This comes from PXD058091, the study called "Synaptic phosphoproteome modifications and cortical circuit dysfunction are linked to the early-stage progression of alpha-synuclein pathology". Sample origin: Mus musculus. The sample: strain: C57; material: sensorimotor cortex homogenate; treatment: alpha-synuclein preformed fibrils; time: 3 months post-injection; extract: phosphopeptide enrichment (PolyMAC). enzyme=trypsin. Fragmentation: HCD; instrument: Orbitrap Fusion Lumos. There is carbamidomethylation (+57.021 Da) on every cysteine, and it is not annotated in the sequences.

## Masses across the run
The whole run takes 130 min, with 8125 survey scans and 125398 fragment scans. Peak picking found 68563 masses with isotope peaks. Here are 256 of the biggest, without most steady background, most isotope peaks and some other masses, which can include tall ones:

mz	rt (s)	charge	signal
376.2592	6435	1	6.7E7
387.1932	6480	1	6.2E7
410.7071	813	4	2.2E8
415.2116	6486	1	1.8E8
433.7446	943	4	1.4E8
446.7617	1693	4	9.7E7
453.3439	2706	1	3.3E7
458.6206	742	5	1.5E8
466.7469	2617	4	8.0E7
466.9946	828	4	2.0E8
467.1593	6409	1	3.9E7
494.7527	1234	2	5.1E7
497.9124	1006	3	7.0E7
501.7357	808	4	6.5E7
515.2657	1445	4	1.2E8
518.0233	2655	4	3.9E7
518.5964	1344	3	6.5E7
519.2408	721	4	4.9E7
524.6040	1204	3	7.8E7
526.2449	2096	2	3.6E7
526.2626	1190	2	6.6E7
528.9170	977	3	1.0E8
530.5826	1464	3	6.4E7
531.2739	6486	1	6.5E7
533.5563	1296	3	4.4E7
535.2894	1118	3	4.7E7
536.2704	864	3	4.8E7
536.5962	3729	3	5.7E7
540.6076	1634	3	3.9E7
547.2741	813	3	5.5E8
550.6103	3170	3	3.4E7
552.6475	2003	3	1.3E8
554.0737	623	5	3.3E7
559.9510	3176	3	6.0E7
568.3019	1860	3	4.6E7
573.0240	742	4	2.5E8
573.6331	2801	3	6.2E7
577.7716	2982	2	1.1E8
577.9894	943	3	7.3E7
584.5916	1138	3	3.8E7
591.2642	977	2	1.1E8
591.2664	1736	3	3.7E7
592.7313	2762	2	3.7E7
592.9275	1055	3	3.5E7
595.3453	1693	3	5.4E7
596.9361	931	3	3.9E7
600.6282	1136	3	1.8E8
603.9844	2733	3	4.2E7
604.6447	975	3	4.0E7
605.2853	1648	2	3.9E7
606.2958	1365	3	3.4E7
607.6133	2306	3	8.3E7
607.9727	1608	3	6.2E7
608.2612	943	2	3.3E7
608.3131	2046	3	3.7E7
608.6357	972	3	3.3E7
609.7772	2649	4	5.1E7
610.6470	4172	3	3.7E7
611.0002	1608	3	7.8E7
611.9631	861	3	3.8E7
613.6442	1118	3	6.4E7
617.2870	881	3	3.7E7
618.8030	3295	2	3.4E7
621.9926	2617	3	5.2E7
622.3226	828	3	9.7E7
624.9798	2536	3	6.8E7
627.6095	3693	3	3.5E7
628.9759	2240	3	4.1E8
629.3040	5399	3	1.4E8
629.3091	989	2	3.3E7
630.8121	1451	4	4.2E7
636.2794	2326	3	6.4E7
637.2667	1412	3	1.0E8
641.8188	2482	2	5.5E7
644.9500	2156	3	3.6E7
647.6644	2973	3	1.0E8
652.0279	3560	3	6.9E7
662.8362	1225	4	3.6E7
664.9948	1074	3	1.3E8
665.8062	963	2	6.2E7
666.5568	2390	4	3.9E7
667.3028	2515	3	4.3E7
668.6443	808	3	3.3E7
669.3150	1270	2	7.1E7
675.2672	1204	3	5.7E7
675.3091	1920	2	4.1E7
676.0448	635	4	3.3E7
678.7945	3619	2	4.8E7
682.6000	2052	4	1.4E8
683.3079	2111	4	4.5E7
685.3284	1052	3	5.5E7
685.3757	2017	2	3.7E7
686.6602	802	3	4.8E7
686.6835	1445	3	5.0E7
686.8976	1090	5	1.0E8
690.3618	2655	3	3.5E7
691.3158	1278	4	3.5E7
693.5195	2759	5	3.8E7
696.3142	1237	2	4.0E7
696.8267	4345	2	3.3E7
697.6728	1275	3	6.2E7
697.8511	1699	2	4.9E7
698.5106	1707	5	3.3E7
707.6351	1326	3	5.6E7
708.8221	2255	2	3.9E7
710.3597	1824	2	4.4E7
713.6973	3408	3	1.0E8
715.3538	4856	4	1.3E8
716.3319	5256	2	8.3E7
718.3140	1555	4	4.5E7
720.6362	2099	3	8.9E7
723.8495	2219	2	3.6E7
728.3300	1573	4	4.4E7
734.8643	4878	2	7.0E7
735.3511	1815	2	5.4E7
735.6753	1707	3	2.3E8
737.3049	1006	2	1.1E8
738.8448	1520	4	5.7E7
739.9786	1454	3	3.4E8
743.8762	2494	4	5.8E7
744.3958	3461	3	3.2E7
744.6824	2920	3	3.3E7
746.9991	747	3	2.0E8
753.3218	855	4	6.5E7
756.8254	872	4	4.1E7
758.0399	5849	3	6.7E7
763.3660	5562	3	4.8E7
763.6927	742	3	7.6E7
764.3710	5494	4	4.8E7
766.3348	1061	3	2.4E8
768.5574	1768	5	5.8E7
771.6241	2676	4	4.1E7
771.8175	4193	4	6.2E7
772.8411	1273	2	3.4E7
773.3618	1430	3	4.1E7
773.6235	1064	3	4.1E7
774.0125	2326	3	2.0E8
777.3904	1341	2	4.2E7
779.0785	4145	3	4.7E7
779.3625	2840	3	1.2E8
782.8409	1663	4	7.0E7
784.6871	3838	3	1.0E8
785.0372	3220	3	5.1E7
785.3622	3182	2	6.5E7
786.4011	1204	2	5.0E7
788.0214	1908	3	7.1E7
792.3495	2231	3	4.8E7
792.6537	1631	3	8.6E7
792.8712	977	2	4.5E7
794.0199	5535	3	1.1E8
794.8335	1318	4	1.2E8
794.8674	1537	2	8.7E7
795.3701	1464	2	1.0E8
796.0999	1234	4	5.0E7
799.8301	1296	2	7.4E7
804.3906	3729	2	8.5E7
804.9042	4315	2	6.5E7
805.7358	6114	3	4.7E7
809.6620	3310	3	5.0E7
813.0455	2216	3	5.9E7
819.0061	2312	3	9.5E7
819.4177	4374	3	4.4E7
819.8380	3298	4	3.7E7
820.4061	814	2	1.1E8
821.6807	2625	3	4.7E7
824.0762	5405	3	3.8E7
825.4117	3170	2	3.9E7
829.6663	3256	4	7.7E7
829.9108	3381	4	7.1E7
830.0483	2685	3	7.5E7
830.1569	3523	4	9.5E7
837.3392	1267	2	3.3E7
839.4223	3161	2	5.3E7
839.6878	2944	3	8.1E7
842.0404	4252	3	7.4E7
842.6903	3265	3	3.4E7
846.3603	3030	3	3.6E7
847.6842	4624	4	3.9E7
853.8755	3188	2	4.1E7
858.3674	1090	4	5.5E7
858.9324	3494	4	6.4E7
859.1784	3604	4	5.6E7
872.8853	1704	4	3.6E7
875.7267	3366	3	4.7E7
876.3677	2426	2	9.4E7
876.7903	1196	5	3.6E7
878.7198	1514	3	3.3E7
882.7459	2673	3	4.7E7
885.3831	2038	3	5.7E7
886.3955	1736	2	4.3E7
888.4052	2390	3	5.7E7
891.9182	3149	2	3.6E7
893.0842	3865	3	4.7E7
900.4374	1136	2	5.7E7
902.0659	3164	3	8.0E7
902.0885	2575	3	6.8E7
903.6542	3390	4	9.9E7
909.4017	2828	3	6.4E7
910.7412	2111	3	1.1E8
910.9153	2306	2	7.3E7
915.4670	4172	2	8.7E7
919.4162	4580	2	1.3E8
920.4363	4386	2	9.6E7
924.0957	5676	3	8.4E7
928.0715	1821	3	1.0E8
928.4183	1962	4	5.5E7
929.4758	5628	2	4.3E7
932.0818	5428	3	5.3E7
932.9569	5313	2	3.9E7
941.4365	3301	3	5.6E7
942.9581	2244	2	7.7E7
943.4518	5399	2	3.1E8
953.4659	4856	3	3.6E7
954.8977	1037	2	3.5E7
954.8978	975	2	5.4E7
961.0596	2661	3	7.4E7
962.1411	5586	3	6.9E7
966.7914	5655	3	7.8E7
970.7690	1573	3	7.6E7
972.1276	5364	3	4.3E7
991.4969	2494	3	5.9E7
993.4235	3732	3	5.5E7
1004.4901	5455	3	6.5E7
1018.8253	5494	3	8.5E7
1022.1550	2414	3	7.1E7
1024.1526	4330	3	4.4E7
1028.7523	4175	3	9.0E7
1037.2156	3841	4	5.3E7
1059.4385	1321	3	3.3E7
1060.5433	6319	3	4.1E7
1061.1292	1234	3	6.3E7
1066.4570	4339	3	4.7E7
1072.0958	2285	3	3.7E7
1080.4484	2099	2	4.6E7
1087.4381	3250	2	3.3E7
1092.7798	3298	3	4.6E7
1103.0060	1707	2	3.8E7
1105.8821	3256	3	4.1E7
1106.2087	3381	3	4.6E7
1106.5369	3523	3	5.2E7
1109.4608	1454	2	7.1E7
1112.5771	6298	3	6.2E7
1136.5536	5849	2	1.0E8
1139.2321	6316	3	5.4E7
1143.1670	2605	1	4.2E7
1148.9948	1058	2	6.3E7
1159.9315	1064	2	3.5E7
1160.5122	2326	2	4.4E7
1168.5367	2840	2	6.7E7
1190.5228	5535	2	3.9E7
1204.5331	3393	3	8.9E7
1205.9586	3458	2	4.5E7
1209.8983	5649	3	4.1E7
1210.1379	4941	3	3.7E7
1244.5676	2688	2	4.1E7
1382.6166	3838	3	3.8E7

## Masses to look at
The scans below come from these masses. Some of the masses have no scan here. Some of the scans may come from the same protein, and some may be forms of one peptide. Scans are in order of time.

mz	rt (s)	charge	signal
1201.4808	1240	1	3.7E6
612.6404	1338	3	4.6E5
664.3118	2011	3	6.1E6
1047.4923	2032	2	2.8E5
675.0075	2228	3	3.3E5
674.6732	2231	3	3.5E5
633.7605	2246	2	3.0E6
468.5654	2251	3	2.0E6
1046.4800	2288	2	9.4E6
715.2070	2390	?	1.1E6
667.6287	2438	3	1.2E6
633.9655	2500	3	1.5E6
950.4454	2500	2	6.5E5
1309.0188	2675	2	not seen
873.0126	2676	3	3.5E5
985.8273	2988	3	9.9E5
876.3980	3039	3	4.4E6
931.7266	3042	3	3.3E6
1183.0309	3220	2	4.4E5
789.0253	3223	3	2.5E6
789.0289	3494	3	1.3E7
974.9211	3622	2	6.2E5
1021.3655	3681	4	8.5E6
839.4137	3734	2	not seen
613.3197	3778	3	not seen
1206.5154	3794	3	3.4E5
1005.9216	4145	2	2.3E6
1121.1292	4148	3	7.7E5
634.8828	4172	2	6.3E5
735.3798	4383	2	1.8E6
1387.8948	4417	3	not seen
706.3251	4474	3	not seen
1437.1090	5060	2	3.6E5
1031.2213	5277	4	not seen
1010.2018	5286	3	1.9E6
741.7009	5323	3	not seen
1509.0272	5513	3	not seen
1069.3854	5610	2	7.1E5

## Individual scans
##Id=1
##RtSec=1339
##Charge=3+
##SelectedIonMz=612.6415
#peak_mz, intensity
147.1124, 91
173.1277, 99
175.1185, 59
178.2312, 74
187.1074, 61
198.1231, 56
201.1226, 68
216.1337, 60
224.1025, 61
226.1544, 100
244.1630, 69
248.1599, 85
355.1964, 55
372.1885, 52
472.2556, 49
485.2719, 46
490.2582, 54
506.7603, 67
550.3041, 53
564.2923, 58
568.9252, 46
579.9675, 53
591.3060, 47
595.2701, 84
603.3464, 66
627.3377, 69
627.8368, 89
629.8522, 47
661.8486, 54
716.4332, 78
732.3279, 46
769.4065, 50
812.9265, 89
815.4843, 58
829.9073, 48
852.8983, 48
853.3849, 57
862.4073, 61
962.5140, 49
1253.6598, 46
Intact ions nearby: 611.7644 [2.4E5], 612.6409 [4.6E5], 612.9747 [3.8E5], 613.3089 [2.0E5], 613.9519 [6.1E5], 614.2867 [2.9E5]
Interpretation: ISSKS(+79.97)PGHM(+15.99)VILNQTK
Confidence: strong
Protein: SAFB-like transcription modulator (Sltm, Q8CH25)
Annotated peaks:
ion	m/z
y1	147.1124
a2	173.1277
int. SK-H2O	198.1231
b2	201.1226
int. SK	216.1337
y2	248.1599
y4-H2O	472.2556
b5-H3PO4	485.2719
y4	490.2582
y9^2+	550.3041
parent-CH4SO^3+	591.3060
y5	603.3464
y11^2+	627.3377
y11^2+ iso1	627.8368
y12-H3PO4^2+	661.8486
y6	716.4332
y14-H3PO4^2+	769.4065
y15-H3PO4^2+	812.9265
y7	815.4843
y15-H2O^2+	852.8983
y11	1253.6598

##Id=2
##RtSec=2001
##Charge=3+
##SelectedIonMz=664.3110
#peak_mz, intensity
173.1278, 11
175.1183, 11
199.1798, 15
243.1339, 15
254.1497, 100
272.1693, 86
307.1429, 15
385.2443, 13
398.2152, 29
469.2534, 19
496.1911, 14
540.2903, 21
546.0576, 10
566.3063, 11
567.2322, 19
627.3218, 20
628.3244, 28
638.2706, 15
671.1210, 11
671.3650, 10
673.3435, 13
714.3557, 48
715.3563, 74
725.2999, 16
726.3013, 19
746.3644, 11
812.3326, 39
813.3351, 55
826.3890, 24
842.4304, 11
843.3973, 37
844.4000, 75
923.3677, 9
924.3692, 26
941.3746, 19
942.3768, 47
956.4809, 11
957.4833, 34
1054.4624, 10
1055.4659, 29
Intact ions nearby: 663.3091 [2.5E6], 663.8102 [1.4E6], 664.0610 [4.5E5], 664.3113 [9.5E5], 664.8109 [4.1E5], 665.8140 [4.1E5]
Interpretation: ADREEHT(+79.97)QPKPRFGSR
Confidence: very weak
Annotated peaks:
ion	m/z
y1	175.1183
y10^2+	627.3218
b12-H3PO4^2+	714.3557

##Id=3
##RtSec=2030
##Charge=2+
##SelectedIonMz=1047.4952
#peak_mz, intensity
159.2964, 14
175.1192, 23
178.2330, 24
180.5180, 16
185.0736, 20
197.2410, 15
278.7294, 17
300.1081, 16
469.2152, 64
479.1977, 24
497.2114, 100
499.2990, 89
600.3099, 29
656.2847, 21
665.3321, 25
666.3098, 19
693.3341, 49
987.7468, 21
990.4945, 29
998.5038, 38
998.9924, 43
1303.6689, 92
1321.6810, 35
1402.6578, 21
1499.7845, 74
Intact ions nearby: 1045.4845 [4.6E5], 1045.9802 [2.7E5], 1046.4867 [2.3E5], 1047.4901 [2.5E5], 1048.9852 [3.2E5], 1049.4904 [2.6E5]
Interpretation: GSGTGHPVPGVAQAPDS(+79.97)PAGVR
Confidence: weak
Protein: Beta-1-syntrophin (Sntb1, Q99L88), if the peptide is right
Annotated peaks:
ion	m/z
y1	175.1192
a6	469.2152
b6-H2O	479.1977
b6	497.2114
y5	499.2990
b8	693.3341
parent-H3PO4^2+	998.5038
y14-H3PO4	1303.6689
y16-H3PO4	1499.7845

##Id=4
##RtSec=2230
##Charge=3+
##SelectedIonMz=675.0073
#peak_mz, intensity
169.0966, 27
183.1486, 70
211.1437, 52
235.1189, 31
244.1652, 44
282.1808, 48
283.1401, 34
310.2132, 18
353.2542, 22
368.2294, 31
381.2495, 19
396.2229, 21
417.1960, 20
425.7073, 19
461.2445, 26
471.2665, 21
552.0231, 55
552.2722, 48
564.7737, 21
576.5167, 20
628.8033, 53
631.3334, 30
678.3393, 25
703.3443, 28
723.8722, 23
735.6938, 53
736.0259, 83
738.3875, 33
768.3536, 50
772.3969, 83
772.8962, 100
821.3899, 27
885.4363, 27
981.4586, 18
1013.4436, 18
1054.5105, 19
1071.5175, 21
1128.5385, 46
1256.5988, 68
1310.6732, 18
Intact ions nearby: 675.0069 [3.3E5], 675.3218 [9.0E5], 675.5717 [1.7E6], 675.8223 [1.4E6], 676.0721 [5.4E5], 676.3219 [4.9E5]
Interpretation: APLVPHSGS(+79.97)IEKAEIHEK via the M+1 peak
Confidence: weak
Other candidates: APLVPHS(+79.97)GSIEKAEIHEK via the M+1 peak (very weak)
Protein: Zinc finger protein 830 (Znf830, Q8R1N0), if the peptide is right
Annotated peaks under the best match:
ion	m/z
b2	169.0966
b3	282.1808
a4	353.2542
b4	381.2495
b10-H3PO4^2+	471.2665
y13-H3PO4^2+	723.8722
y14-H3PO4^2+	772.3969
y14-H3PO4^2+ iso1	772.8962
y14^2+	821.3899

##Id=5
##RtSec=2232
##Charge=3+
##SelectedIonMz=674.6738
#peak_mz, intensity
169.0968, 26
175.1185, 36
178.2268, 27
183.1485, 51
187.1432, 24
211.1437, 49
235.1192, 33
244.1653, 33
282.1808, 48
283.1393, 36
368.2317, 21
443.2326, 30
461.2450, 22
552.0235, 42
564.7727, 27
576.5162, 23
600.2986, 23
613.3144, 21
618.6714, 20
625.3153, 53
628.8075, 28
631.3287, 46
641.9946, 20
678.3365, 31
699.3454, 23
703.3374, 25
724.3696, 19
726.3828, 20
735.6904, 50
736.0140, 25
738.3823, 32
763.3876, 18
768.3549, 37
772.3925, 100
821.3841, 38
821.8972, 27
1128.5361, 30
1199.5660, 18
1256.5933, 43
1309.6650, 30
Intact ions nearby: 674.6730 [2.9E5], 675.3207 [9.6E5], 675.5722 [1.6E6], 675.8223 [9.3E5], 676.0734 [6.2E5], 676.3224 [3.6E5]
Interpretation: APLVPHSGS(+79.97)IEKAEIHEK
Confidence: weak
Other candidates: APLVPHS(+79.97)GSIEKAEIHEK (very weak)
Protein: Zinc finger protein 830 (Znf830, Q8R1N0)
Annotated peaks under the best match:
ion	m/z
b2	169.0968
b3	282.1808
y6	726.3828
y14-H3PO4^2+	772.3925
y14^2+	821.3841
y12-H3PO4	1309.6650

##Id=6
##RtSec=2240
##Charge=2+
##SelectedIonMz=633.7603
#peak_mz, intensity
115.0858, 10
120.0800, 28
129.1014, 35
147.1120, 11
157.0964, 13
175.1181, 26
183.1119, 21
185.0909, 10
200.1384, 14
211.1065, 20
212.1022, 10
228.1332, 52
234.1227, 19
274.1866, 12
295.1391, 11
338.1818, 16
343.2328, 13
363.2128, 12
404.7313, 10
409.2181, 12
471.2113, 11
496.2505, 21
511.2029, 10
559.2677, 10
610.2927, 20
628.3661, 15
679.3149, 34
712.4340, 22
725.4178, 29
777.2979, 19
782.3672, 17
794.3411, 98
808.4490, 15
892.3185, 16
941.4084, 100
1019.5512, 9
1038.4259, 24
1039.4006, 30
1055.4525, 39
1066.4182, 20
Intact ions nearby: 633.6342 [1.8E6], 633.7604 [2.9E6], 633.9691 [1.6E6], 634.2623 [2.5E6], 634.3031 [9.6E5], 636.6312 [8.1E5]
Interpretation: INFDS(+79.97)NSAYR
Confidence: very strong
Protein: Succinate--CoA ligase [ADP-forming] subunit beta, mitochondrial (Sucla2, Q9Z2I9)
Annotated peaks:
ion	m/z
immonium F	120.0800
y1	175.1181
a2	200.1384
b2-NH3	211.1065
b2	228.1332
y2	338.1818
y3	409.2181
y8-H3PO4^2+	471.2113
y4	496.2505
y5	610.2927
y6-H3PO4	679.3149
y6	777.2979
y7-H3PO4	794.3411
y7	892.3185
y8-H3PO4	941.4084
y9-H3PO4	1055.4525

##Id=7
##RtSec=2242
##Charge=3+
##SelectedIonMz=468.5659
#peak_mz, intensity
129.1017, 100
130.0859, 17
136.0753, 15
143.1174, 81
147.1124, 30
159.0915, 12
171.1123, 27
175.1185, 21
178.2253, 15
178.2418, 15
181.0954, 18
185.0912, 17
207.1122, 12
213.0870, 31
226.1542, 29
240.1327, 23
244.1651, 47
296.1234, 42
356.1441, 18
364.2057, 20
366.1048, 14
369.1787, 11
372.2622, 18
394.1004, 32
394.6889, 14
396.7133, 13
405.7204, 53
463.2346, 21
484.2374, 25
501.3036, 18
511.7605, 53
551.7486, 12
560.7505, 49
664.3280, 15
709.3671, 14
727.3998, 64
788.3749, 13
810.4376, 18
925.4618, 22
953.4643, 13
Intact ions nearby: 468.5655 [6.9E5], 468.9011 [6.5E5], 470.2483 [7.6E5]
Interpretation: GLIPDT(+79.97)PEEKPK
Confidence: very strong
Protein: Serine racemase (Srr, Q9QZX7)
Annotated peaks:
ion	m/z
y1-H2O	129.1017
y1-NH3	130.0859
a2	143.1174
y1	147.1124
b2	171.1123
int. PD-CO	185.0912
int. PD	213.0870
y2-H2O	226.1542
y2	244.1651
int. PEE	356.1441
y6^2+	364.2057
y3	372.2622
int. PDT(+79.97)	394.1004
y7-H3PO4^2+	405.7204
y8-H3PO4^2+	463.2346
int. PEEK	484.2374
y4	501.3036
y9-H3PO4^2+	511.7605
y9-H2O^2+	551.7486
y9^2+	560.7505
y6	727.3998
y7-H3PO4	810.4376
y8-H3PO4	925.4618

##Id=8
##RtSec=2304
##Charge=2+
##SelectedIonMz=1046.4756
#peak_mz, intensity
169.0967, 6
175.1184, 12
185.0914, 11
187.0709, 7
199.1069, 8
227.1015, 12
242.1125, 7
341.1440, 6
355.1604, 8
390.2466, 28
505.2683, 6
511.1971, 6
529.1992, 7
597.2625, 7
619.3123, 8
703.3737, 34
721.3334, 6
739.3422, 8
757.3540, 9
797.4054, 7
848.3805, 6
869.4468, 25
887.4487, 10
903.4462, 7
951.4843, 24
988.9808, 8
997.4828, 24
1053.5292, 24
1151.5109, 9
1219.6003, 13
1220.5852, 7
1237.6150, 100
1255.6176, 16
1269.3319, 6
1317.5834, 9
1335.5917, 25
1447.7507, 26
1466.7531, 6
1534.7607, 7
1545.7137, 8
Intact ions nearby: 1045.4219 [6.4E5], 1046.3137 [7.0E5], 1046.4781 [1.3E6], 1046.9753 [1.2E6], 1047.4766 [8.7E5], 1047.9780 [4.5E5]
Interpretation: MGPSSSPIPSPSPS(+79.97)PTDSKR
Confidence: moderate
Other candidates: MGPSSSPIPSPS(+79.97)PSPTDSKR (very weak)
Protein: Protein kinase C gamma type (Prkcg, P63318)
Annotated peaks under the best match:
ion	m/z
y1	175.1184
int. PS	185.0914
int. PT	199.1069
int. GPS	242.1125
y3	390.2466
y4	505.2683
b6-H2O	529.1992
y12-H3PO4^2+	619.3123
y6	703.3737
b8-H2O	739.3422
b8	757.3540
y8-H3PO4	869.4468
y18-H3PO4^2+	903.4462
parent-H3PO4^2+	997.4828
y10-H3PO4	1053.5292
y10	1151.5109
y12-H3PO4	1237.6150
y12-H2O	1317.5834
y12	1335.5917
y14-H3PO4	1447.7507
y15-H3PO4	1534.7607
y14	1545.7137

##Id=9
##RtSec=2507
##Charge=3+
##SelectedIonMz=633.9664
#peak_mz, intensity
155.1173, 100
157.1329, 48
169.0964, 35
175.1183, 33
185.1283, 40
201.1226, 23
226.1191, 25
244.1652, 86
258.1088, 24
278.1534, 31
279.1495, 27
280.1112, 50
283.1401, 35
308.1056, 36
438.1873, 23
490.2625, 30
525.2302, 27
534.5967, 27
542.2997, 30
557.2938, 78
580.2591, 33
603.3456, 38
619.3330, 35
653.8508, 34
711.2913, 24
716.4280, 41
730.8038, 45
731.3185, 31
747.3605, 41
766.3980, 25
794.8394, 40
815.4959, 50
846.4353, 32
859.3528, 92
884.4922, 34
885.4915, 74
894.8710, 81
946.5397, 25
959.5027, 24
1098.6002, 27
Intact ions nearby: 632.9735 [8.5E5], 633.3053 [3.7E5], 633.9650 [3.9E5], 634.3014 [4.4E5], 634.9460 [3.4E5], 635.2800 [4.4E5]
Against scan 1, the neutral mass is about 63.97 Da heavier. Recurring here: scan 1's b2, y4, y5, y6 and y7.
Interpretation: ISS(+79.97)KS(+79.97)PGHMVILNQTK
Confidence: strong
Other candidates: IS(+79.97)SKS(+79.97)PGHMVILNQTK (very weak)
Protein: SAFB-like transcription modulator (Sltm, Q8CH25)
Annotated peaks under the best match:
ion	m/z
b2	201.1226
y4	490.2625
y9^2+	542.2997
y5	603.3456
y11^2+	619.3330
y12-H3PO4^2+	653.8508
y6	716.4280
y7	815.4959
y8	946.5397

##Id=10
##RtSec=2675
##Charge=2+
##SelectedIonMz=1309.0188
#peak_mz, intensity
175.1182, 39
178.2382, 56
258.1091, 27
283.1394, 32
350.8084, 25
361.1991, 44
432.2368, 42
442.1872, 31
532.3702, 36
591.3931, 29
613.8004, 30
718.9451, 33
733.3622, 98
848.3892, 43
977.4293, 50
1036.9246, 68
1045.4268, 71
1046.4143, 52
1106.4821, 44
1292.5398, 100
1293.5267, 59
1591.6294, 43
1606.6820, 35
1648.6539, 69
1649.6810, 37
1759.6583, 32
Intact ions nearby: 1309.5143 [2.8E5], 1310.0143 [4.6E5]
Interpretation: GAATEPSQEGS(+79.97)TEGEEEDATEAWR
Confidence: weak
Other candidates: GAATEPSQEGST(+79.97)EGEEEDATEAWR (very weak)
Protein: Vacuolar fusion protein MON1 homolog A (Mon1a, Q6PDG8)
Annotated peaks under the best match:
ion	m/z
y1	175.1182
int. QE	258.1091
b4-H2O	283.1394
y2	361.1991
y3	432.2368
y6	733.3622
y7	848.3892
y8	977.4293
y19-H3PO4^2+	1045.4268
y9	1106.4821
y11	1292.5398
y14-H3PO4	1591.6294
y15-H3PO4	1648.6539

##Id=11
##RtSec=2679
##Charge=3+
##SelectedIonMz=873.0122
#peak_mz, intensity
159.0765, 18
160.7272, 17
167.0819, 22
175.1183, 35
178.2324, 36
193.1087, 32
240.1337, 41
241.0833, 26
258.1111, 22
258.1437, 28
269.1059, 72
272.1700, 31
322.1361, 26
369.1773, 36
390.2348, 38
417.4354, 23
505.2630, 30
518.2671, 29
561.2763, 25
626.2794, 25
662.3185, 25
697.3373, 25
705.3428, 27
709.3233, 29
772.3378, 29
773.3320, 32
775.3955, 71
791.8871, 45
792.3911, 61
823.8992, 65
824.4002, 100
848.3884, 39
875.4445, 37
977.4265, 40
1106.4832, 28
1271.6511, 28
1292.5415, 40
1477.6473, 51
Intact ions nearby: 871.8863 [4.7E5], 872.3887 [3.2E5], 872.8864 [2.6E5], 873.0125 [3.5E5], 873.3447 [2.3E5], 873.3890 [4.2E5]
Interpretation: GAATEPS(+79.97)QEGSTEGEEEDATEAWR
Confidence: very weak
Other candidates: GAATEPSQEGS(+79.97)TEGEEEDATEAWR (very weak); GAAT(+79.97)EPSQEGSTEGEEEDATEAWR (very weak); GAATEPSQEGST(+79.97)EGEEEDATEAWR (very weak)
Protein: Vacuolar fusion protein MON1 homolog A (Mon1a, Q6PDG8)
Annotated peaks under the best match:
ion	m/z
y1	175.1183
y4	561.2763
y5	662.3185
y7	848.3884
y8	977.4265
y9	1106.4832
y11	1292.5415

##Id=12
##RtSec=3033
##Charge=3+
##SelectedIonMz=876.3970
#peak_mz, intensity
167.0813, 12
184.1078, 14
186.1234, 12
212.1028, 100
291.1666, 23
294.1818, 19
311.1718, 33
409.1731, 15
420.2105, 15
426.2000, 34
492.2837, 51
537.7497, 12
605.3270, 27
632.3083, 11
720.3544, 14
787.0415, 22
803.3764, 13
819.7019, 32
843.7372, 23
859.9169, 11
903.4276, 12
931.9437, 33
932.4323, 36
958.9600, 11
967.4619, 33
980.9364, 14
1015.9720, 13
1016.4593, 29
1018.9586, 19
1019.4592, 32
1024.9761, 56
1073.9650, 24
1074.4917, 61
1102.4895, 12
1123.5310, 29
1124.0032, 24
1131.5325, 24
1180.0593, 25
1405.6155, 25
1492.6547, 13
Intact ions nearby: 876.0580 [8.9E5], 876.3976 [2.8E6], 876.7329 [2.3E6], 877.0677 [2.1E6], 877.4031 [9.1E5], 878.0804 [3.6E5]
Interpretation: AVPNVDAGSIISDTERS(+79.97)DDGKESGK
Confidence: weak
Other candidates: AVPNVDAGSIIS(+79.97)DTERSDDGKESGK (very weak); AVPNVDAGSIISDT(+79.97)ERSDDGKESGK (very weak)
Protein: Neurobeachin (Nbea, Q9EPN1)
Annotated peaks under the best match:
ion	m/z
int. PN-CO	184.1078
y2-H2O	186.1234
int. PN	212.1028
y3	291.1666
int. VPN	311.1718
y4	420.2105
int. PNVD	426.2000
y6	605.3270
y7	720.3544
y15-H3PO4^2+	803.3764
y23^3+	819.7019
parent-H3PO4^3+	843.7372
y16-H3PO4^2+	859.9169
y17-H3PO4^2+	903.4276
y18-H3PO4^2+	931.9437
y19-H3PO4^2+	967.4619
y18^2+	980.9364
y19^2+	1016.4593
y20-H3PO4^2+	1024.9761
y20^2+	1073.9650
y22-H3PO4^2+	1131.5325
y23-H3PO4^2+	1180.0593
y13-H3PO4	1405.6155
y14-H3PO4	1492.6547

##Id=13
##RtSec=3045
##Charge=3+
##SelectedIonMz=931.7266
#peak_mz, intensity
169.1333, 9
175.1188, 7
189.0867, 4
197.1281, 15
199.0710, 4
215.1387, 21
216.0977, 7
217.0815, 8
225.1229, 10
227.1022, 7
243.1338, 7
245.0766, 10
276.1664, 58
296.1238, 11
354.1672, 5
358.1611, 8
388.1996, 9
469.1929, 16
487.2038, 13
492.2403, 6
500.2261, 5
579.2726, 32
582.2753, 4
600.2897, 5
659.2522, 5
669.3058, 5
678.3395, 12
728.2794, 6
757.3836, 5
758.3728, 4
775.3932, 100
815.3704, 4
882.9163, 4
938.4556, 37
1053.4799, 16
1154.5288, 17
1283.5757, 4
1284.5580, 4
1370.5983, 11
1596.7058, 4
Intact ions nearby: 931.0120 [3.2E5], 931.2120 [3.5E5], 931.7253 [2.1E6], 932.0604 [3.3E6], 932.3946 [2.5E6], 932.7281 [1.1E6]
Interpretation: EIEDLSQSQS(+79.97)PESETDYPVSTDTR
Confidence: moderate
Other candidates: EIEDLSQS(+79.97)QSPESETDYPVSTDTR (very weak)
Protein: Neurobeachin (Nbea, Q9EPN1)
Annotated peaks under the best match:
ion	m/z
int. PV-CO	169.1333
y1	175.1188
int. ST	189.0867
int. PV	197.1281
int. ES-H2O	199.0710
a2	215.1387
int. SQ	216.0977
int. ES	217.0815
b2-H2O	225.1229
int. PE	227.1022
b2	243.1338
int. ED	245.0766
y2	276.1664
b3-H2O	354.1672
int. IED	358.1611
y7^2+	388.1996
b4-H2O	469.1929
b4	487.2038
y4	492.2403
y5	579.2726
b5-H2O	582.2753
b5	600.2897
int. PESETD	659.2522
b6-H2O	669.3058
y6	678.3395
y7-H2O	757.3836
y7-NH3	758.3728
y7	775.3932
b7	815.3704
y8	938.4556
y9	1053.4799
y10	1154.5288
y11	1283.5757
y12	1370.5983
y14	1596.7058

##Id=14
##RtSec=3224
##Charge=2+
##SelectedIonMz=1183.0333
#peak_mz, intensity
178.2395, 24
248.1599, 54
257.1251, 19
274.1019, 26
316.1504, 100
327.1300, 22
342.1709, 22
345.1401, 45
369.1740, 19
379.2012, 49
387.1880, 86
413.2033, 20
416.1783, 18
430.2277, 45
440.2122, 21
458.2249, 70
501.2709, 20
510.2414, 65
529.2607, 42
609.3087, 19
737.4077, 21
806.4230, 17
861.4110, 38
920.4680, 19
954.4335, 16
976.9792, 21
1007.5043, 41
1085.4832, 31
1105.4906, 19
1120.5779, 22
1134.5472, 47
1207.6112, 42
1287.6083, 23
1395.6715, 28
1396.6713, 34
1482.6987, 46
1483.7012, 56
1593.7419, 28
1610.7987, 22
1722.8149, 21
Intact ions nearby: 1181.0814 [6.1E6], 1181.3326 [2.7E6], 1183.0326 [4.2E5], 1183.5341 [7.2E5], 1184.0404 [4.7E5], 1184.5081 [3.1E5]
Interpretation: SDIAAAQQSGMSLSNS(+79.97)KVMMTK
Confidence: strong
Protein: Septin 8 (Septin8, B1AQZ0)
Annotated peaks:
ion	m/z
y2	248.1599
int. QQ	257.1251
b3	316.1504
b4-H2O	369.1740
y3	379.2012
b4	387.1880
a5	430.2277
b5-H2O	440.2122
b5	458.2249
a6	501.2709
y4	510.2414
b6	529.2607
y5	609.3087
y6	737.4077
y7-H3PO4	806.4230
y8-H3PO4	920.4680
y17^2+	954.4335
y9-H3PO4	1007.5043
y9	1105.4906
y10-H3PO4	1120.5779
y11-H3PO4	1207.6112
y13-H3PO4	1395.6715
y13-H3PO4 iso1	1396.6713
y14-H3PO4	1482.6987
y14-H3PO4 iso1	1483.7012

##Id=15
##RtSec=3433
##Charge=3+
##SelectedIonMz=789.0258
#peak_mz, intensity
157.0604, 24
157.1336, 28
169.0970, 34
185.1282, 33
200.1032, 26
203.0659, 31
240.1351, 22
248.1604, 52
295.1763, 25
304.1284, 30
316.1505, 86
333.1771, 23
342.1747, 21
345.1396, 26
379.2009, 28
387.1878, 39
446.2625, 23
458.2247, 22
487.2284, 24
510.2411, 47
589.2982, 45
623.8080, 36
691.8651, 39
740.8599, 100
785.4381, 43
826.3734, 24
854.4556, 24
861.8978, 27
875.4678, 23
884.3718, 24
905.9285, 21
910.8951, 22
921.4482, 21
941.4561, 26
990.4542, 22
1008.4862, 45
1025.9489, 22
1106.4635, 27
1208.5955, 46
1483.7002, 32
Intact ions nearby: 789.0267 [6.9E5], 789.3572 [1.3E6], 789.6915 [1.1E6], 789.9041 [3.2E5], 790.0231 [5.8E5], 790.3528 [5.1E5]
Interpretation: SDIAAAQQSGMS(+79.97)LSNSKVMMTK
Confidence: weak
Other candidates: SDIAAAQQS(+79.97)GMSLSNSKVMMTK (very weak); SDIAAAQQSGMSLS(+79.97)NSKVMMTK (very weak); SDIAAAQQSGMSLSNS(+79.97)KVMMTK (very weak)
Protein: Septin 8 (Septin8, B1AQZ0)
Annotated peaks under the best match:
ion	m/z
b2	203.0659
y2	248.1604
b3	316.1505
int. AAAQ	342.1747
y3	379.2009
b4	387.1878
b5	458.2247
y4	510.2411
y8-NH3	921.4482
y9-NH3	1008.4862

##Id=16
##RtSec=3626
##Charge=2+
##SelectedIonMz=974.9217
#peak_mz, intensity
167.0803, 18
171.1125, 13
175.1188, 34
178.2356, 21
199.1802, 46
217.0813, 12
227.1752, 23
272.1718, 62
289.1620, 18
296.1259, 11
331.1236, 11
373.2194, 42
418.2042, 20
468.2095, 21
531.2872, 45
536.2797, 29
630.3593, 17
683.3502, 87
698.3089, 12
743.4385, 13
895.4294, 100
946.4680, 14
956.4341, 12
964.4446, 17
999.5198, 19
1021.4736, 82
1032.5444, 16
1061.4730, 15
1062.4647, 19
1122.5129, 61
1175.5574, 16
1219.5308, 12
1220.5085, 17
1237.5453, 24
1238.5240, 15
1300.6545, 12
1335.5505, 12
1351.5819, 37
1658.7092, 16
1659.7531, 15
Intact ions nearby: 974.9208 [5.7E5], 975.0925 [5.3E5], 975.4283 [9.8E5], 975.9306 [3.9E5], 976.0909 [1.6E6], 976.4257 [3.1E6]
Interpretation: LLGSENDTGS(+79.97)PDFYTPR
Confidence: very strong
Protein: FERM domain-containing protein 4A (Frmd4a, Q8BIE6)
Annotated peaks:
ion	m/z
int. LG	171.1125
y1	175.1188
a2	199.1802
int. SE	217.0813
b2	227.1752
y2	272.1718
int. SEN	331.1236
y3	373.2194
y4	536.2797
y5	683.3502
y7	895.4294
b10-H3PO4	956.4341
y8-H3PO4	964.4446
y9-H3PO4	1021.4736
y10-H3PO4	1122.5129
y10	1220.5085
y11-H3PO4	1237.5453
y12-H3PO4	1351.5819

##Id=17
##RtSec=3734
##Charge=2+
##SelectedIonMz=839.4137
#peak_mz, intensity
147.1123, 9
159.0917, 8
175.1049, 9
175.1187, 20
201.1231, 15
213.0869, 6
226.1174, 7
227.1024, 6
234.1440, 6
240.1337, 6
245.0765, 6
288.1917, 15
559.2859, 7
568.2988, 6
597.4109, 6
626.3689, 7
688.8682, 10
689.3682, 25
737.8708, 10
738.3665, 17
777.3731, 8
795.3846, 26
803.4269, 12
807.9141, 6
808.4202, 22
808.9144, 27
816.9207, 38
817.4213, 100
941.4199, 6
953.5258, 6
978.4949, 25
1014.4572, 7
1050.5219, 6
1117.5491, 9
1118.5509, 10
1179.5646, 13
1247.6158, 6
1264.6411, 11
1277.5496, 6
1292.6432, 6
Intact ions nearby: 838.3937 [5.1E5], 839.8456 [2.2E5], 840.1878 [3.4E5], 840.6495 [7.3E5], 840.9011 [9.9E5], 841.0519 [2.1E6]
Interpretation: no reliable match

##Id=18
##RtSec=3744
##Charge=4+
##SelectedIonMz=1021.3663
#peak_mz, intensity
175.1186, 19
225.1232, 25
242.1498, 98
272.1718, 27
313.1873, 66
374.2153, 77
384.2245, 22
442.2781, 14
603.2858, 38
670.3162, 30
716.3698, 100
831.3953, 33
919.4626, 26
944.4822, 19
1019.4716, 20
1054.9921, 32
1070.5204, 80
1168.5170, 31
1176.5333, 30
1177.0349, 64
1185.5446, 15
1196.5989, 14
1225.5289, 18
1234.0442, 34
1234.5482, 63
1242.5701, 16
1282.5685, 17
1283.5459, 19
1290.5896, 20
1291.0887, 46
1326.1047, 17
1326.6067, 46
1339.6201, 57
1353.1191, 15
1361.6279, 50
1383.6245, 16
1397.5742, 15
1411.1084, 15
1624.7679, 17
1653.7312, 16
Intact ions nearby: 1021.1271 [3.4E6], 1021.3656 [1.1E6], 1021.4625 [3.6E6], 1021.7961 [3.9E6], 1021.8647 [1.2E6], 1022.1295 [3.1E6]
Interpretation: no reliable match

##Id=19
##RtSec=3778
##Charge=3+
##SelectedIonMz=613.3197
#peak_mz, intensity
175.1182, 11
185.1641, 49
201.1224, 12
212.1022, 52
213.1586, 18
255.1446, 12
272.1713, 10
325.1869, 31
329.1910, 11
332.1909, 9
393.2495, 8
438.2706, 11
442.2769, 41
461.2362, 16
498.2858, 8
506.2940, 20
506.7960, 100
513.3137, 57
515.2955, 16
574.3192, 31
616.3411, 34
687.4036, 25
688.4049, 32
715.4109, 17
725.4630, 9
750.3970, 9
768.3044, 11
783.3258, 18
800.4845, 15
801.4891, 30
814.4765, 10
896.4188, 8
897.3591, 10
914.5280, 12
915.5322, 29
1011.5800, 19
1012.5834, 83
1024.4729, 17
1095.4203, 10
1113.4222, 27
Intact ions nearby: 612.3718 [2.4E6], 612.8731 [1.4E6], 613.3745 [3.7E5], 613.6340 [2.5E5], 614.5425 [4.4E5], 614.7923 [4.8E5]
Interpretation: KTSS(+79.97)GLELQVVTSVPGR
Confidence: very weak
Other candidates: KTS(+79.97)SGLELQVVTSVPGR (very weak); KT(+79.97)SSGLELQVVTSVPGR (very weak)
Protein: Glutathione reductase, mitochondrial (Gsr, P47791)
Annotated peaks under the best match:
ion	m/z
y1	175.1182
y3	329.1910
y5	515.2955
y6	616.3411
y7	715.4109
b7	783.3258
y8	814.4765
b8	896.4188
b9	1024.4729
Likely also present: IVPNILLEQGK, 2+, precursor 612.37. Ions: b2 213.1586, y3 332.1909, y4 461.2362, y5 574.3192, y6 687.4036, y7 800.4845, y8 914.5280, y9 1011.5800

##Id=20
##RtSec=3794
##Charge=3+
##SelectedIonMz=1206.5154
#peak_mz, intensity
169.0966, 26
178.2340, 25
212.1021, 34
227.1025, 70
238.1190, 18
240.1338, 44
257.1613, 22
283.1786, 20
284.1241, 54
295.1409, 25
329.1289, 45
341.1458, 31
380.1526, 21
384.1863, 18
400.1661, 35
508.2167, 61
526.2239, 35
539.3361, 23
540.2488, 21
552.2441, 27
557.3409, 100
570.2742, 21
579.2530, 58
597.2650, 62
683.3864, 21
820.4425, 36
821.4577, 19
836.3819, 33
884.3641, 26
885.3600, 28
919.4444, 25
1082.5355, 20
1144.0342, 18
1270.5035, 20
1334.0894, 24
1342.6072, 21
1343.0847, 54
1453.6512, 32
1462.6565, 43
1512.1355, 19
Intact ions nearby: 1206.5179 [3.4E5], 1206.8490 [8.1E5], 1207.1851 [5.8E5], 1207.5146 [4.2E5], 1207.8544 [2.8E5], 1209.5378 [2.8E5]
Interpretation: GGPEGGAAPAAPCAAGSGPADTEMEEVFDHGS(+79.97)PGKQK
Confidence: strong
Protein: SWI/SNF-related matrix-associated actin-dependent regulator of chromatin subfamily A member 5 (Smarca5, Q91ZW3)
Annotated peaks:
ion	m/z
b3	212.1021
int. AAP	240.1338
y2-H2O	257.1613
int. PGK	283.1786
int. GPE	284.1241
int. APC	329.1289
b4	341.1458
b5-H2O	380.1526
int. AAPC	400.1661
b7-H2O	508.2167
b7	526.2239
y5	557.3409
b8-H2O	579.2530
b8	597.2650
y7-H3PO4	683.3864
y8-H3PO4	820.4425
b11	836.3819
y10-H3PO4	1082.5355
y26-H3PO4^2+	1342.6072

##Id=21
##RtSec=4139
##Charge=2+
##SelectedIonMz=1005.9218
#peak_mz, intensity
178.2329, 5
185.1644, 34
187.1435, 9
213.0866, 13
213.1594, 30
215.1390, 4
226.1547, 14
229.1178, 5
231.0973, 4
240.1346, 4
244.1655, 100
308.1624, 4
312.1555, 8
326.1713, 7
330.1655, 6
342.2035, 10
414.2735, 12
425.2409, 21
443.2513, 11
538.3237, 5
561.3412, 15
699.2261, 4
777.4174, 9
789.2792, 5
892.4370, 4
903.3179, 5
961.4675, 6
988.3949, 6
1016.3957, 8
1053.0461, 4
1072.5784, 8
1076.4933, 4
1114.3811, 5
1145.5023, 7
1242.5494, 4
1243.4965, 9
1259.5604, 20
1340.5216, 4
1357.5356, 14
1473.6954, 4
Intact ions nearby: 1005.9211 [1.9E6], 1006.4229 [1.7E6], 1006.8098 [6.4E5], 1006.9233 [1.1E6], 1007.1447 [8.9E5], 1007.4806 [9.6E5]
Interpretation: IVETINS(+79.97)DS(+79.97)DSEFGIPK
Confidence: very strong
Protein: DNA topoisomerase 2-beta (Top2b, Q64511)
Annotated peaks:
ion	m/z
a2	185.1644
int. TI-CO	187.1435
int. ET-H2O	213.0866
b2	213.1594
int. TI	215.1390
y2-H2O	226.1547
int. VE	229.1178
int. ET	231.0973
y2	244.1655
int. VET-H2O	312.1555
int. VET	330.1655
b3	342.2035
y4	414.2735
b4-H2O	425.2409
b4	443.2513
b5-H2O	538.3237
y5	561.3412
y7	777.4174
y8	892.4370
y9-H3PO4	961.4675
y10-H3PO4	1076.4933
y11-H3PO4	1243.4965
y12-H3PO4	1357.5356

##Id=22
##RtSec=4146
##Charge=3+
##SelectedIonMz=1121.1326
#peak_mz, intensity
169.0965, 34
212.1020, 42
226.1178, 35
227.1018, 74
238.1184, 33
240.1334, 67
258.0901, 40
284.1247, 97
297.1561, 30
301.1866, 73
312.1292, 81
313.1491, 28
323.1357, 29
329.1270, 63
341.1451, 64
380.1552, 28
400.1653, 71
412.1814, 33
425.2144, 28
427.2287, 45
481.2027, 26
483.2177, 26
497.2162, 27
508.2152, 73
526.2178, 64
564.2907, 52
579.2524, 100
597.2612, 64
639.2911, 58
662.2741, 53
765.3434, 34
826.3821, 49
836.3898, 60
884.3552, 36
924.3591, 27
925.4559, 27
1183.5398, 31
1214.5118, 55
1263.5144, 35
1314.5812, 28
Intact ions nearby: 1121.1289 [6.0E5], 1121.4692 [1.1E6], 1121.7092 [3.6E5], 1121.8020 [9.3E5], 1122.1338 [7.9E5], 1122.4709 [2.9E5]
Compared with scan 20, this peptide measures about 256.15 Da lighter. Recurring here: that scan's b3, b4, b7, b8 and b11. Moved by the same mass: scan 20's y5 to 301.1866 (y3 here).
Interpretation: GGPEGGAAPAAPCAAGSGPADTEMEEVFDHGS(+79.97)PGK
Confidence: strong
Protein: SWI/SNF-related matrix-associated actin-dependent regulator of chromatin subfamily A member 5 (Smarca5, Q91ZW3)
Annotated peaks:
ion	m/z
int. AP	169.0965
b3	212.1020
int. GPA	226.1178
int. PE	227.1018
int. AAP	240.1334
int. PC	258.0901
int. GPE	284.1247
int. GAAP	297.1561
y3	301.1866
a4	313.1491
b4-H2O	323.1357
int. APC	329.1270
b4	341.1451
b5-H2O	380.1552
int. AAPC	400.1653
int. PEGGA	412.1814
y5-H3PO4	427.2287
int. PEGGAA	483.2177
int. PAAPC	497.2162
b7-H2O	508.2152
b7	526.2178
y6-H3PO4	564.2907
b8-H2O	579.2524
b8	597.2612
y6	662.2741
b10	765.3434
y8-H3PO4	826.3821
b11	836.3898
y8	924.3591
y9-H3PO4	925.4559
y11-H3PO4	1183.5398
y24-H3PO4^2+	1214.5118
y24^2+	1263.5144
y12-H3PO4	1314.5812

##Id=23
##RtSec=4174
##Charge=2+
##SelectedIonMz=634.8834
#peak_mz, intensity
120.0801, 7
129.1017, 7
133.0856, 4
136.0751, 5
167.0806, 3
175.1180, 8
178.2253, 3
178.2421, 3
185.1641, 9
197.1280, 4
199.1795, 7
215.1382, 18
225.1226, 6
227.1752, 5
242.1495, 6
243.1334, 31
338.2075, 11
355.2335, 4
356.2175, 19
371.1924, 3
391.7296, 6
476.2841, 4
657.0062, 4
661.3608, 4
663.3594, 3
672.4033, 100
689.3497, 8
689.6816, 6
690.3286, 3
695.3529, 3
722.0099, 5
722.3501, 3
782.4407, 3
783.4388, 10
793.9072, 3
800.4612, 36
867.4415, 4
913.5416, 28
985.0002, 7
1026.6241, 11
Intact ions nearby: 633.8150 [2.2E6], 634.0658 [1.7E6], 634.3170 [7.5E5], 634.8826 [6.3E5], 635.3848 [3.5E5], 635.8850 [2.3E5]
Interpretation: ELLLQPVTISR
Confidence: very strong
Protein: Actin-related protein 2/3 complex subunit 4 (Arpc4, P59999)
Annotated peaks:
ion	m/z
y1	175.1180
int. PV	197.1280
int. LL-CO	199.1795
a2	215.1382
b2-H2O	225.1226
int. LL	227.1752
int. LQ	242.1495
b2	243.1334
b3-H2O	338.2075
int. LLQ	355.2335
b3	356.2175
y7-H2O^2+	391.7296
y4	476.2841
y6	672.4033
y7-H2O	782.4407
y7-NH3	783.4388
y7	800.4612
y8	913.5416
y9	1026.6241

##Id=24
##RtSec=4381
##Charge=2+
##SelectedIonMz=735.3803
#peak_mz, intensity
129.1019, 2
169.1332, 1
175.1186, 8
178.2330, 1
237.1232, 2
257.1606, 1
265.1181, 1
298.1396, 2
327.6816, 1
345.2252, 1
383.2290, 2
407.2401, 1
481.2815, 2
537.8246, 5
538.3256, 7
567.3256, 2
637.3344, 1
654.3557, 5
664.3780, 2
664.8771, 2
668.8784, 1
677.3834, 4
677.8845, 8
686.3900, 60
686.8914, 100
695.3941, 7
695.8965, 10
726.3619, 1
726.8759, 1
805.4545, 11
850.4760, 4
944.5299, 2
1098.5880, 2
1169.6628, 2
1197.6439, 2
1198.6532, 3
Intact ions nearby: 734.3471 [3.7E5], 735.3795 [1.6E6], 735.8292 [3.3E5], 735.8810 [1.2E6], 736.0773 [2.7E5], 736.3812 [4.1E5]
Interpretation: (+42.01)-TAT(+79.97)LRPYLSAVR
Confidence: weak
Other candidates: (+42.01)-T(+79.97)ATLRPYLSAVR (weak)
Protein: Actin-related protein 2/3 complex subunit 4 (Arpc4, P59999)
Annotated peaks under the best match:
ion	m/z
y1	175.1186
y2-NH3	257.1606
b3-H3PO4	298.1396
y3	345.2252
y8^2+	481.2815
y9^2+	537.8246
y9^2+ iso1	538.3256
b5-H3PO4	567.3256
b6-H3PO4	664.3780
parent-H3PO4^2+	686.3900
y7	805.4545
y8-NH3	944.5299
b10-H3PO4	1098.5880

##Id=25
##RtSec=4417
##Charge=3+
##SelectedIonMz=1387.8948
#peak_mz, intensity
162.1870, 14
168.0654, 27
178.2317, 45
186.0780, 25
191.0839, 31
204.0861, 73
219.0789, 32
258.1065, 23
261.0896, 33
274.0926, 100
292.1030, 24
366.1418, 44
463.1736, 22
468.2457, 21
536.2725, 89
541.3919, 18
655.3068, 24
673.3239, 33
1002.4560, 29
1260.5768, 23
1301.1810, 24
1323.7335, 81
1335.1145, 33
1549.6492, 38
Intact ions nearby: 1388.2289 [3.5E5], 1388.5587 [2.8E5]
Interpretation: SMMEAGESAAPASILEDDNEEEIES(+79.97)ADQEEEAHPEYK via the M+1 peak
Confidence: very weak
Other candidates: SMMEAGESAAPAS(+79.97)ILEDDNEEEIESADQEEEAHPEYK via the M+1 peak (very weak)
Protein: 1-phosphatidylinositol 4,5-bisphosphate phosphodiesterase (Plcb4, Q91UZ1), if the peptide is right
Annotated peaks under the best match:
ion	m/z
a2	191.0839
b2	219.0789
int. EAG	258.1065
y4	536.2725
y5-H2O	655.3068
y5	673.3239
y8	1002.4560
y27-H3PO4^2+	1549.6492

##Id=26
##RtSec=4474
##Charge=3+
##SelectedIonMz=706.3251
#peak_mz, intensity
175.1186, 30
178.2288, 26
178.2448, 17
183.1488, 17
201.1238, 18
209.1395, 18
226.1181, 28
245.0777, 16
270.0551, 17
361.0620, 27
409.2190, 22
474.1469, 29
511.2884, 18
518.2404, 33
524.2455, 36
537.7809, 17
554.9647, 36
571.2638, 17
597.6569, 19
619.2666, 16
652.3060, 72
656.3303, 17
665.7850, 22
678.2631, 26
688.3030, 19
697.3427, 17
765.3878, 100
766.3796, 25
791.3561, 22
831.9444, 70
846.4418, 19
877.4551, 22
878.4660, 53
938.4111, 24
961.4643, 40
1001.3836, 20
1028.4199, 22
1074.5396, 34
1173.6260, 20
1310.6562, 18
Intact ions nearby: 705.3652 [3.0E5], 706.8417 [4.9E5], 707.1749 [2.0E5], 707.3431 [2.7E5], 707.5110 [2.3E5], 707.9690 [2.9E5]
Interpretation: GGSKQQS(+79.97)EEDLLLQDFSR
Confidence: weak
Other candidates: GGS(+79.97)KQQSEEDLLLQDFSR (very weak)
Protein: Translocon-associated protein subunit gamma (Ssr3, Q9DCF9)
Annotated peaks under the best match:
ion	m/z
y1	175.1186
y3	409.2190
y4	524.2455
b11-H3PO4^2+	571.2638
y5	652.3060
y6	765.3878
y7	878.4660
b10-H3PO4	1028.4199

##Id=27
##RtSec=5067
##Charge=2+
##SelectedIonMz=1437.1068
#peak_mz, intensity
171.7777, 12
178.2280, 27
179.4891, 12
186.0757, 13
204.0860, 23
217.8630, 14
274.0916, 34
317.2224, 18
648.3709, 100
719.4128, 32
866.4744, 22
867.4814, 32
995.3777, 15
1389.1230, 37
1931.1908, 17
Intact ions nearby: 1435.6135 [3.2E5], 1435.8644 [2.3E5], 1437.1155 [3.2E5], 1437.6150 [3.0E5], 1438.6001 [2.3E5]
Interpretation: SEDDSAKFDS(+79.97)NEEDTASVFAPSFGLK
Confidence: very weak
Other candidates: SEDDSAKFDSNEEDTAS(+79.97)VFAPSFGLK (very weak); SEDDSAKFDSNEEDT(+79.97)ASVFAPSFGLK (very weak)
Protein: DNA topoisomerase 2-beta (Top2b, Q64511), if the peptide is right
Annotated peaks under the best match:
ion	m/z
y3	317.2224
y6	648.3709
y7	719.4128
y8	866.4744
b9	995.3777

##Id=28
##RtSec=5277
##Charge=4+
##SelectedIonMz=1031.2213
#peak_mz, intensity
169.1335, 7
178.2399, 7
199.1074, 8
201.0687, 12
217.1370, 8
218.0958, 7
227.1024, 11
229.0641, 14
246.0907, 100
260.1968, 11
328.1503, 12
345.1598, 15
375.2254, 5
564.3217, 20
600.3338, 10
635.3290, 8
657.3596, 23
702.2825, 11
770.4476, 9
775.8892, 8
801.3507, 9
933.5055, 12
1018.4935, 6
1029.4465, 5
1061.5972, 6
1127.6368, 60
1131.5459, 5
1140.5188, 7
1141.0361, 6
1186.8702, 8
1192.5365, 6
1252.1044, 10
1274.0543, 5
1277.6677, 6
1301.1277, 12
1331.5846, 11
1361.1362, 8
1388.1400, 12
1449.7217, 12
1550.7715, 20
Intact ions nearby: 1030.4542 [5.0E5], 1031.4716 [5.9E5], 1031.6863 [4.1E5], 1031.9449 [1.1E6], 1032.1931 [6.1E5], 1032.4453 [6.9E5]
Interpretation: IMNQASEFYLASS(+79.97)PPSGSFMDDSAMHIPPGLKPHPER
Confidence: very weak
Other candidates: IMNQASEFY(+79.97)LASSPPSGSFMDDSAMHIPPGLKPHPER (very weak); IMNQASEFYLAS(+79.97)SPPSGSFMDDSAMHIPPGLKPHPER (very weak); IMNQAS(+79.97)EFYLASSPPSGSFMDDSAMHIPPGLKPHPER (very weak)
Protein: 5'-AMP-activated protein kinase catalytic subunit alpha-2 (Prkaa2, Q8BRK8), if the peptide is right
Annotated peaks under the best match:
ion	m/z
a2	217.1370
y10^2+	564.3217
y5	635.3290
y10	1127.6368
y20^2+	1131.5459
y23^2+	1252.1044

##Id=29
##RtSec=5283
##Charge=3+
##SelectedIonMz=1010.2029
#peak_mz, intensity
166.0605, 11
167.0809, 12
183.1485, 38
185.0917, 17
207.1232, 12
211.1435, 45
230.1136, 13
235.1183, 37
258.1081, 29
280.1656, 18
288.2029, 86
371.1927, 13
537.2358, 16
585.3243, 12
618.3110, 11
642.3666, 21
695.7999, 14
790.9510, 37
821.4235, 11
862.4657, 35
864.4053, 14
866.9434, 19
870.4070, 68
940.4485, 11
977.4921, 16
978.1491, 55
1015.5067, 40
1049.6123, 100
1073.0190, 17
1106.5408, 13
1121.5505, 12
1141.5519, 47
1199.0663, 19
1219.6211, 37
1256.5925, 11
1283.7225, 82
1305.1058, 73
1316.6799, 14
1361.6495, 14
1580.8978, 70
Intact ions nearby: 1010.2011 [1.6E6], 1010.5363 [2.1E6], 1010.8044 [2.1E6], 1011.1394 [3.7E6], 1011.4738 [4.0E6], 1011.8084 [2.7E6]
Interpretation: QEINS(+79.97)PTSTVVVIPSIPHPSLNHGLLAK
Confidence: weak
Protein: Neurobeachin (Nbea, Q9EPN1), if the peptide is right
Annotated peaks:
ion	m/z
a2	230.1136
b2	258.1081
b3	371.1927
y11-NH3^2+	585.3243
y12^2+	642.3666
y15^2+	790.9510
b9-H3PO4	940.4485
y10	1049.6123
y12	1283.7225
y15	1580.8978

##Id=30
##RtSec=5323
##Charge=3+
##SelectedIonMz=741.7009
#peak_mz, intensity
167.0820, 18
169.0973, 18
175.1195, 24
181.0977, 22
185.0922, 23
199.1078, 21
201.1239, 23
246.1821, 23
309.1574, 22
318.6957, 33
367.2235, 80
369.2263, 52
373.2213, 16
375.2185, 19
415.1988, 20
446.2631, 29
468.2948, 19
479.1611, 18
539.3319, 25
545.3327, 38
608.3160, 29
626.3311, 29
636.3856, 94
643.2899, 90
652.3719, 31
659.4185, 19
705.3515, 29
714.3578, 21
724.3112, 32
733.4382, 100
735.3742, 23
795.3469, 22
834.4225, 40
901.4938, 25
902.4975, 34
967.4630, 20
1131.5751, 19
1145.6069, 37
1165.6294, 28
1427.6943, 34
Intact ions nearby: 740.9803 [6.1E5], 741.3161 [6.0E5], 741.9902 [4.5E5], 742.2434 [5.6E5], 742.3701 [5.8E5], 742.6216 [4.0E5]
Interpretation: TPVLPSGPPIADPWAPSS(+79.97)PTR
Confidence: moderate
Other candidates: TPVLPSGPPIADPWAPS(+79.97)SPTR (very weak)
Protein: Epsin-3 (Epn3, Q91W69)
Annotated peaks under the best match:
ion	m/z
y1	175.1195
b2-H2O	181.0977
b2	199.1078
y3	373.2213
y6-H3PO4	626.3311
b7	652.3719
y6	724.3112
y7	795.3469
b12	1145.6069

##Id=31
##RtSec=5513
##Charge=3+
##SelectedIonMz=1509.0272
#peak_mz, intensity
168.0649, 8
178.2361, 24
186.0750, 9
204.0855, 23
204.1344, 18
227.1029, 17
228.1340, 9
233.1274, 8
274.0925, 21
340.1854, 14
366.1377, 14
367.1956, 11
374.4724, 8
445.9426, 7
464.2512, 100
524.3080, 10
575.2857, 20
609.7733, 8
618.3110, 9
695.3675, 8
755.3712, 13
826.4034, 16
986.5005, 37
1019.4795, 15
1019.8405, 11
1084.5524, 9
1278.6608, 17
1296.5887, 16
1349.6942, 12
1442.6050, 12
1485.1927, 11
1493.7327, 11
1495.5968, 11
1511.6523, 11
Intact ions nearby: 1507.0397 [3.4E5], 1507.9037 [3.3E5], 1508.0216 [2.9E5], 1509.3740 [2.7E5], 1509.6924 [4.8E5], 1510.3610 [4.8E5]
Interpretation: ITDFGMCKENVFPGSTTRTFCGT(+79.97)PDYIAPEIIAYQPYGK
Confidence: very weak
Other candidates: IT(+79.97)DFGMCKENVFPGSTTRTFCGTPDYIAPEIIAYQPYGK (very weak); ITDFGMCKENVFPGS(+79.97)TTRTFCGTPDYIAPEIIAYQPYGK (very weak); ITDFGMCKENVFPGSTTRT(+79.97)FCGTPDYIAPEIIAYQPYGK (very weak)
Protein: Protein kinase C gamma type (Prkcg, P63318), if the peptide is right
Annotated peaks under the best match:
ion	m/z
y2	204.1344
int. PEI	340.1854
y3	367.1956
y4	464.2512
int. PEIIA	524.3080
y5-NH3	575.2857
y6	755.3712
y7	826.4034
y11	1278.6608
y12	1349.6942
y26-NH3^2+	1485.1927

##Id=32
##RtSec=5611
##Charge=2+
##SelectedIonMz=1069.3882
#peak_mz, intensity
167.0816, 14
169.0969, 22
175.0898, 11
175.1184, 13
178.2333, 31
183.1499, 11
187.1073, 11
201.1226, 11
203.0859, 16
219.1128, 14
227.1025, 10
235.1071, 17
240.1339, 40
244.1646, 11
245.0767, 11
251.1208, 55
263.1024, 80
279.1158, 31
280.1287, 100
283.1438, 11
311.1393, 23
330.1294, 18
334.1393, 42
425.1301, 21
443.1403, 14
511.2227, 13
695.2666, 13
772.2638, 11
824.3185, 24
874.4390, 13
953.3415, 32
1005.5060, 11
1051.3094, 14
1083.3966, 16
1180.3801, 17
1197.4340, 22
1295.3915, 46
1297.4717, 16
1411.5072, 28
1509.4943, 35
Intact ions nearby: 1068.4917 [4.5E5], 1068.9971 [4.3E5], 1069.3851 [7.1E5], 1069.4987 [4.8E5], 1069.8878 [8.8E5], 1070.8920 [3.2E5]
Interpretation: YFAES(+79.97)DEEEDVDFAMFN
Confidence: very strong
Protein: DNA topoisomerase 2-beta (Top2b, Q64511)
Annotated peaks:
ion	m/z
int. AM-CO	175.0898
int. AM	203.0859
int. FA	219.1128
int. DE	245.0767
int. MF-CO	251.1208
y2-NH3	263.1024
int. MF	279.1158
y2	280.1287
a2	283.1438
b2	311.1393
int. DVD	330.1294
int. DFA	334.1393
b4	511.2227
b6-H3PO4	695.2666
b7-H3PO4	824.3185
b8-H3PO4	953.3415
b8	1051.3094
b9	1180.3801
b10-H3PO4	1197.4340
b10	1295.3915
b12-H3PO4	1411.5072
b12	1509.4943

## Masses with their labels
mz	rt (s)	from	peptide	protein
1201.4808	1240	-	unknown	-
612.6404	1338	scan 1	ISSKS(+79.97)PGHM(+15.99)VILNQTK	Sltm
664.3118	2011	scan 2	ADREEHT(+79.97)QPKPRFGSR (only a guess)	-
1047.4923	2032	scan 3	GSGTGHPVPGVAQAPDS(+79.97)PAGVR (uncertain)	Sntb1, if the peptide is right
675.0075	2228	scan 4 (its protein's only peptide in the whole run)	APLVPHSGS(+79.97)IEKAEIHEK via the M+1 peak (only a guess)	Znf830, if the peptide is right (rests on one peptide)
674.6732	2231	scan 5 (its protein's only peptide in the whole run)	APLVPHSGS(+79.97)IEKAEIHEK (site uncertain)	Znf830 (rests on one peptide)
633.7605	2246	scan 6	INFDS(+79.97)NSAYR	Sucla2
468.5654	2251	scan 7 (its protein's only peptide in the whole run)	GLIPDT(+79.97)PEEKPK	Srr (rests on one peptide)
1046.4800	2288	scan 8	MGPSSSPIPSPSPS(+79.97)PTDSKR (site uncertain)	Prkcg
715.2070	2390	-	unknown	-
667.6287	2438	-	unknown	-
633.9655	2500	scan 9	ISS(+79.97)KS(+79.97)PGHMVILNQTK (site uncertain)	Sltm
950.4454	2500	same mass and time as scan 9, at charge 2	ISS(+79.97)KS(+79.97)PGHMVILNQTK (site uncertain)	Sltm
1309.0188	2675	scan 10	GAATEPSQEGS(+79.97)TEGEEEDATEAWR (site uncertain)	Mon1a
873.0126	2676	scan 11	GAATEPS(+79.97)QEGSTEGEEEDATEAWR (site uncertain)	Mon1a
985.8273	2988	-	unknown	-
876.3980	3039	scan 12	AVPNVDAGSIISDTERS(+79.97)DDGKESGK (site uncertain)	Nbea
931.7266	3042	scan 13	EIEDLSQSQS(+79.97)PESETDYPVSTDTR (site uncertain)	Nbea
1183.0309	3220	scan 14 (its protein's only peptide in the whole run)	SDIAAAQQSGMSLSNS(+79.97)KVMMTK	Septin8 (rests on one peptide)
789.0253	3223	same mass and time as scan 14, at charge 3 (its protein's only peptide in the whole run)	SDIAAAQQSGMSLSNS(+79.97)KVMMTK	Septin8 (rests on one peptide)
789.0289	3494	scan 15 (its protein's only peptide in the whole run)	SDIAAAQQSGMS(+79.97)LSNSKVMMTK (site uncertain)	Septin8 (rests on one peptide)
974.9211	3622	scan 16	LLGSENDTGS(+79.97)PDFYTPR	Frmd4a
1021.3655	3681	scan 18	unknown	-
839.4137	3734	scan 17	unknown	-
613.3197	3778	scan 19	KTSS(+79.97)GLELQVVTSVPGR (site uncertain)	Gsr
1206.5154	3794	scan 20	GGPEGGAAPAAPCAAGSGPADTEMEEVFDHGS(+79.97)PGKQK	Smarca5
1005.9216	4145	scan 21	IVETINS(+79.97)DS(+79.97)DSEFGIPK	Top2b
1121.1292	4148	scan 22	GGPEGGAAPAAPCAAGSGPADTEMEEVFDHGS(+79.97)PGK	Smarca5
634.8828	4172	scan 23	ELLLQPVTISR	Arpc4
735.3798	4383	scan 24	(+42.01)-TAT(+79.97)LRPYLSAVR (site uncertain)	Arpc4
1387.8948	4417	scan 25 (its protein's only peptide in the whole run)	SMMEAGESAAPASILEDDNEEEIES(+79.97)ADQEEEAHPEYK via the M+1 peak (only a guess)	Plcb4, if the peptide is right (rests on one peptide)
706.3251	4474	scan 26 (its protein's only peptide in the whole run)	GGSKQQS(+79.97)EEDLLLQDFSR (site uncertain)	Ssr3 (rests on one peptide)
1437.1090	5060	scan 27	SEDDSAKFDS(+79.97)NEEDTASVFAPSFGLK (only a guess)	Top2b, if the peptide is right
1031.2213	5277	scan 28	IMNQASEFYLASS(+79.97)PPSGSFMDDSAMHIPPGLKPHPER (only a guess)	Prkaa2, if the peptide is right
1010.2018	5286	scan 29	QEINS(+79.97)PTSTVVVIPSIPHPSLNHGLLAK (only a guess)	Nbea, if the peptide is right
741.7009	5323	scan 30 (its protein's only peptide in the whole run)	TPVLPSGPPIADPWAPSS(+79.97)PTR (site uncertain)	Epn3 (rests on one peptide)
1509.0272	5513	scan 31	ITDFGMCKENVFPGSTTRTFCGT(+79.97)PDYIAPEIIAYQPYGK (only a guess)	Prkcg, if the peptide is right
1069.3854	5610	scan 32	YFAES(+79.97)DEEEDVDFAMFN	Top2b

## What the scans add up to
- Scans 12 and 13: 2 peptides of Neurobeachin (Nbea, Q9EPN1). These scans cover residues 992-1015 and 1241-1265 of its 2936 residues. Scan 29 may belong here too.
- Scans 20 and 22: 2 peptides of SWI/SNF-related matrix-associated actin-dependent regulator of chromatin subfamily A member 5 (Smarca5, Q91ZW3). These scans cover residues 34-70 of its 1051 residues.
- Scans 21 and 32: 2 peptides of DNA topoisomerase 2-beta (Top2b, Q64511). These scans cover residues 1503-1519 and 1596-1612 of its 1612 residues. Scan 27 may belong here too.
- Scans 23 and 24: 2 peptides of Actin-related protein 2/3 complex subunit 4 (Arpc4, P59999). These scans cover residues 2-13 and 45-55 of its 168 residues.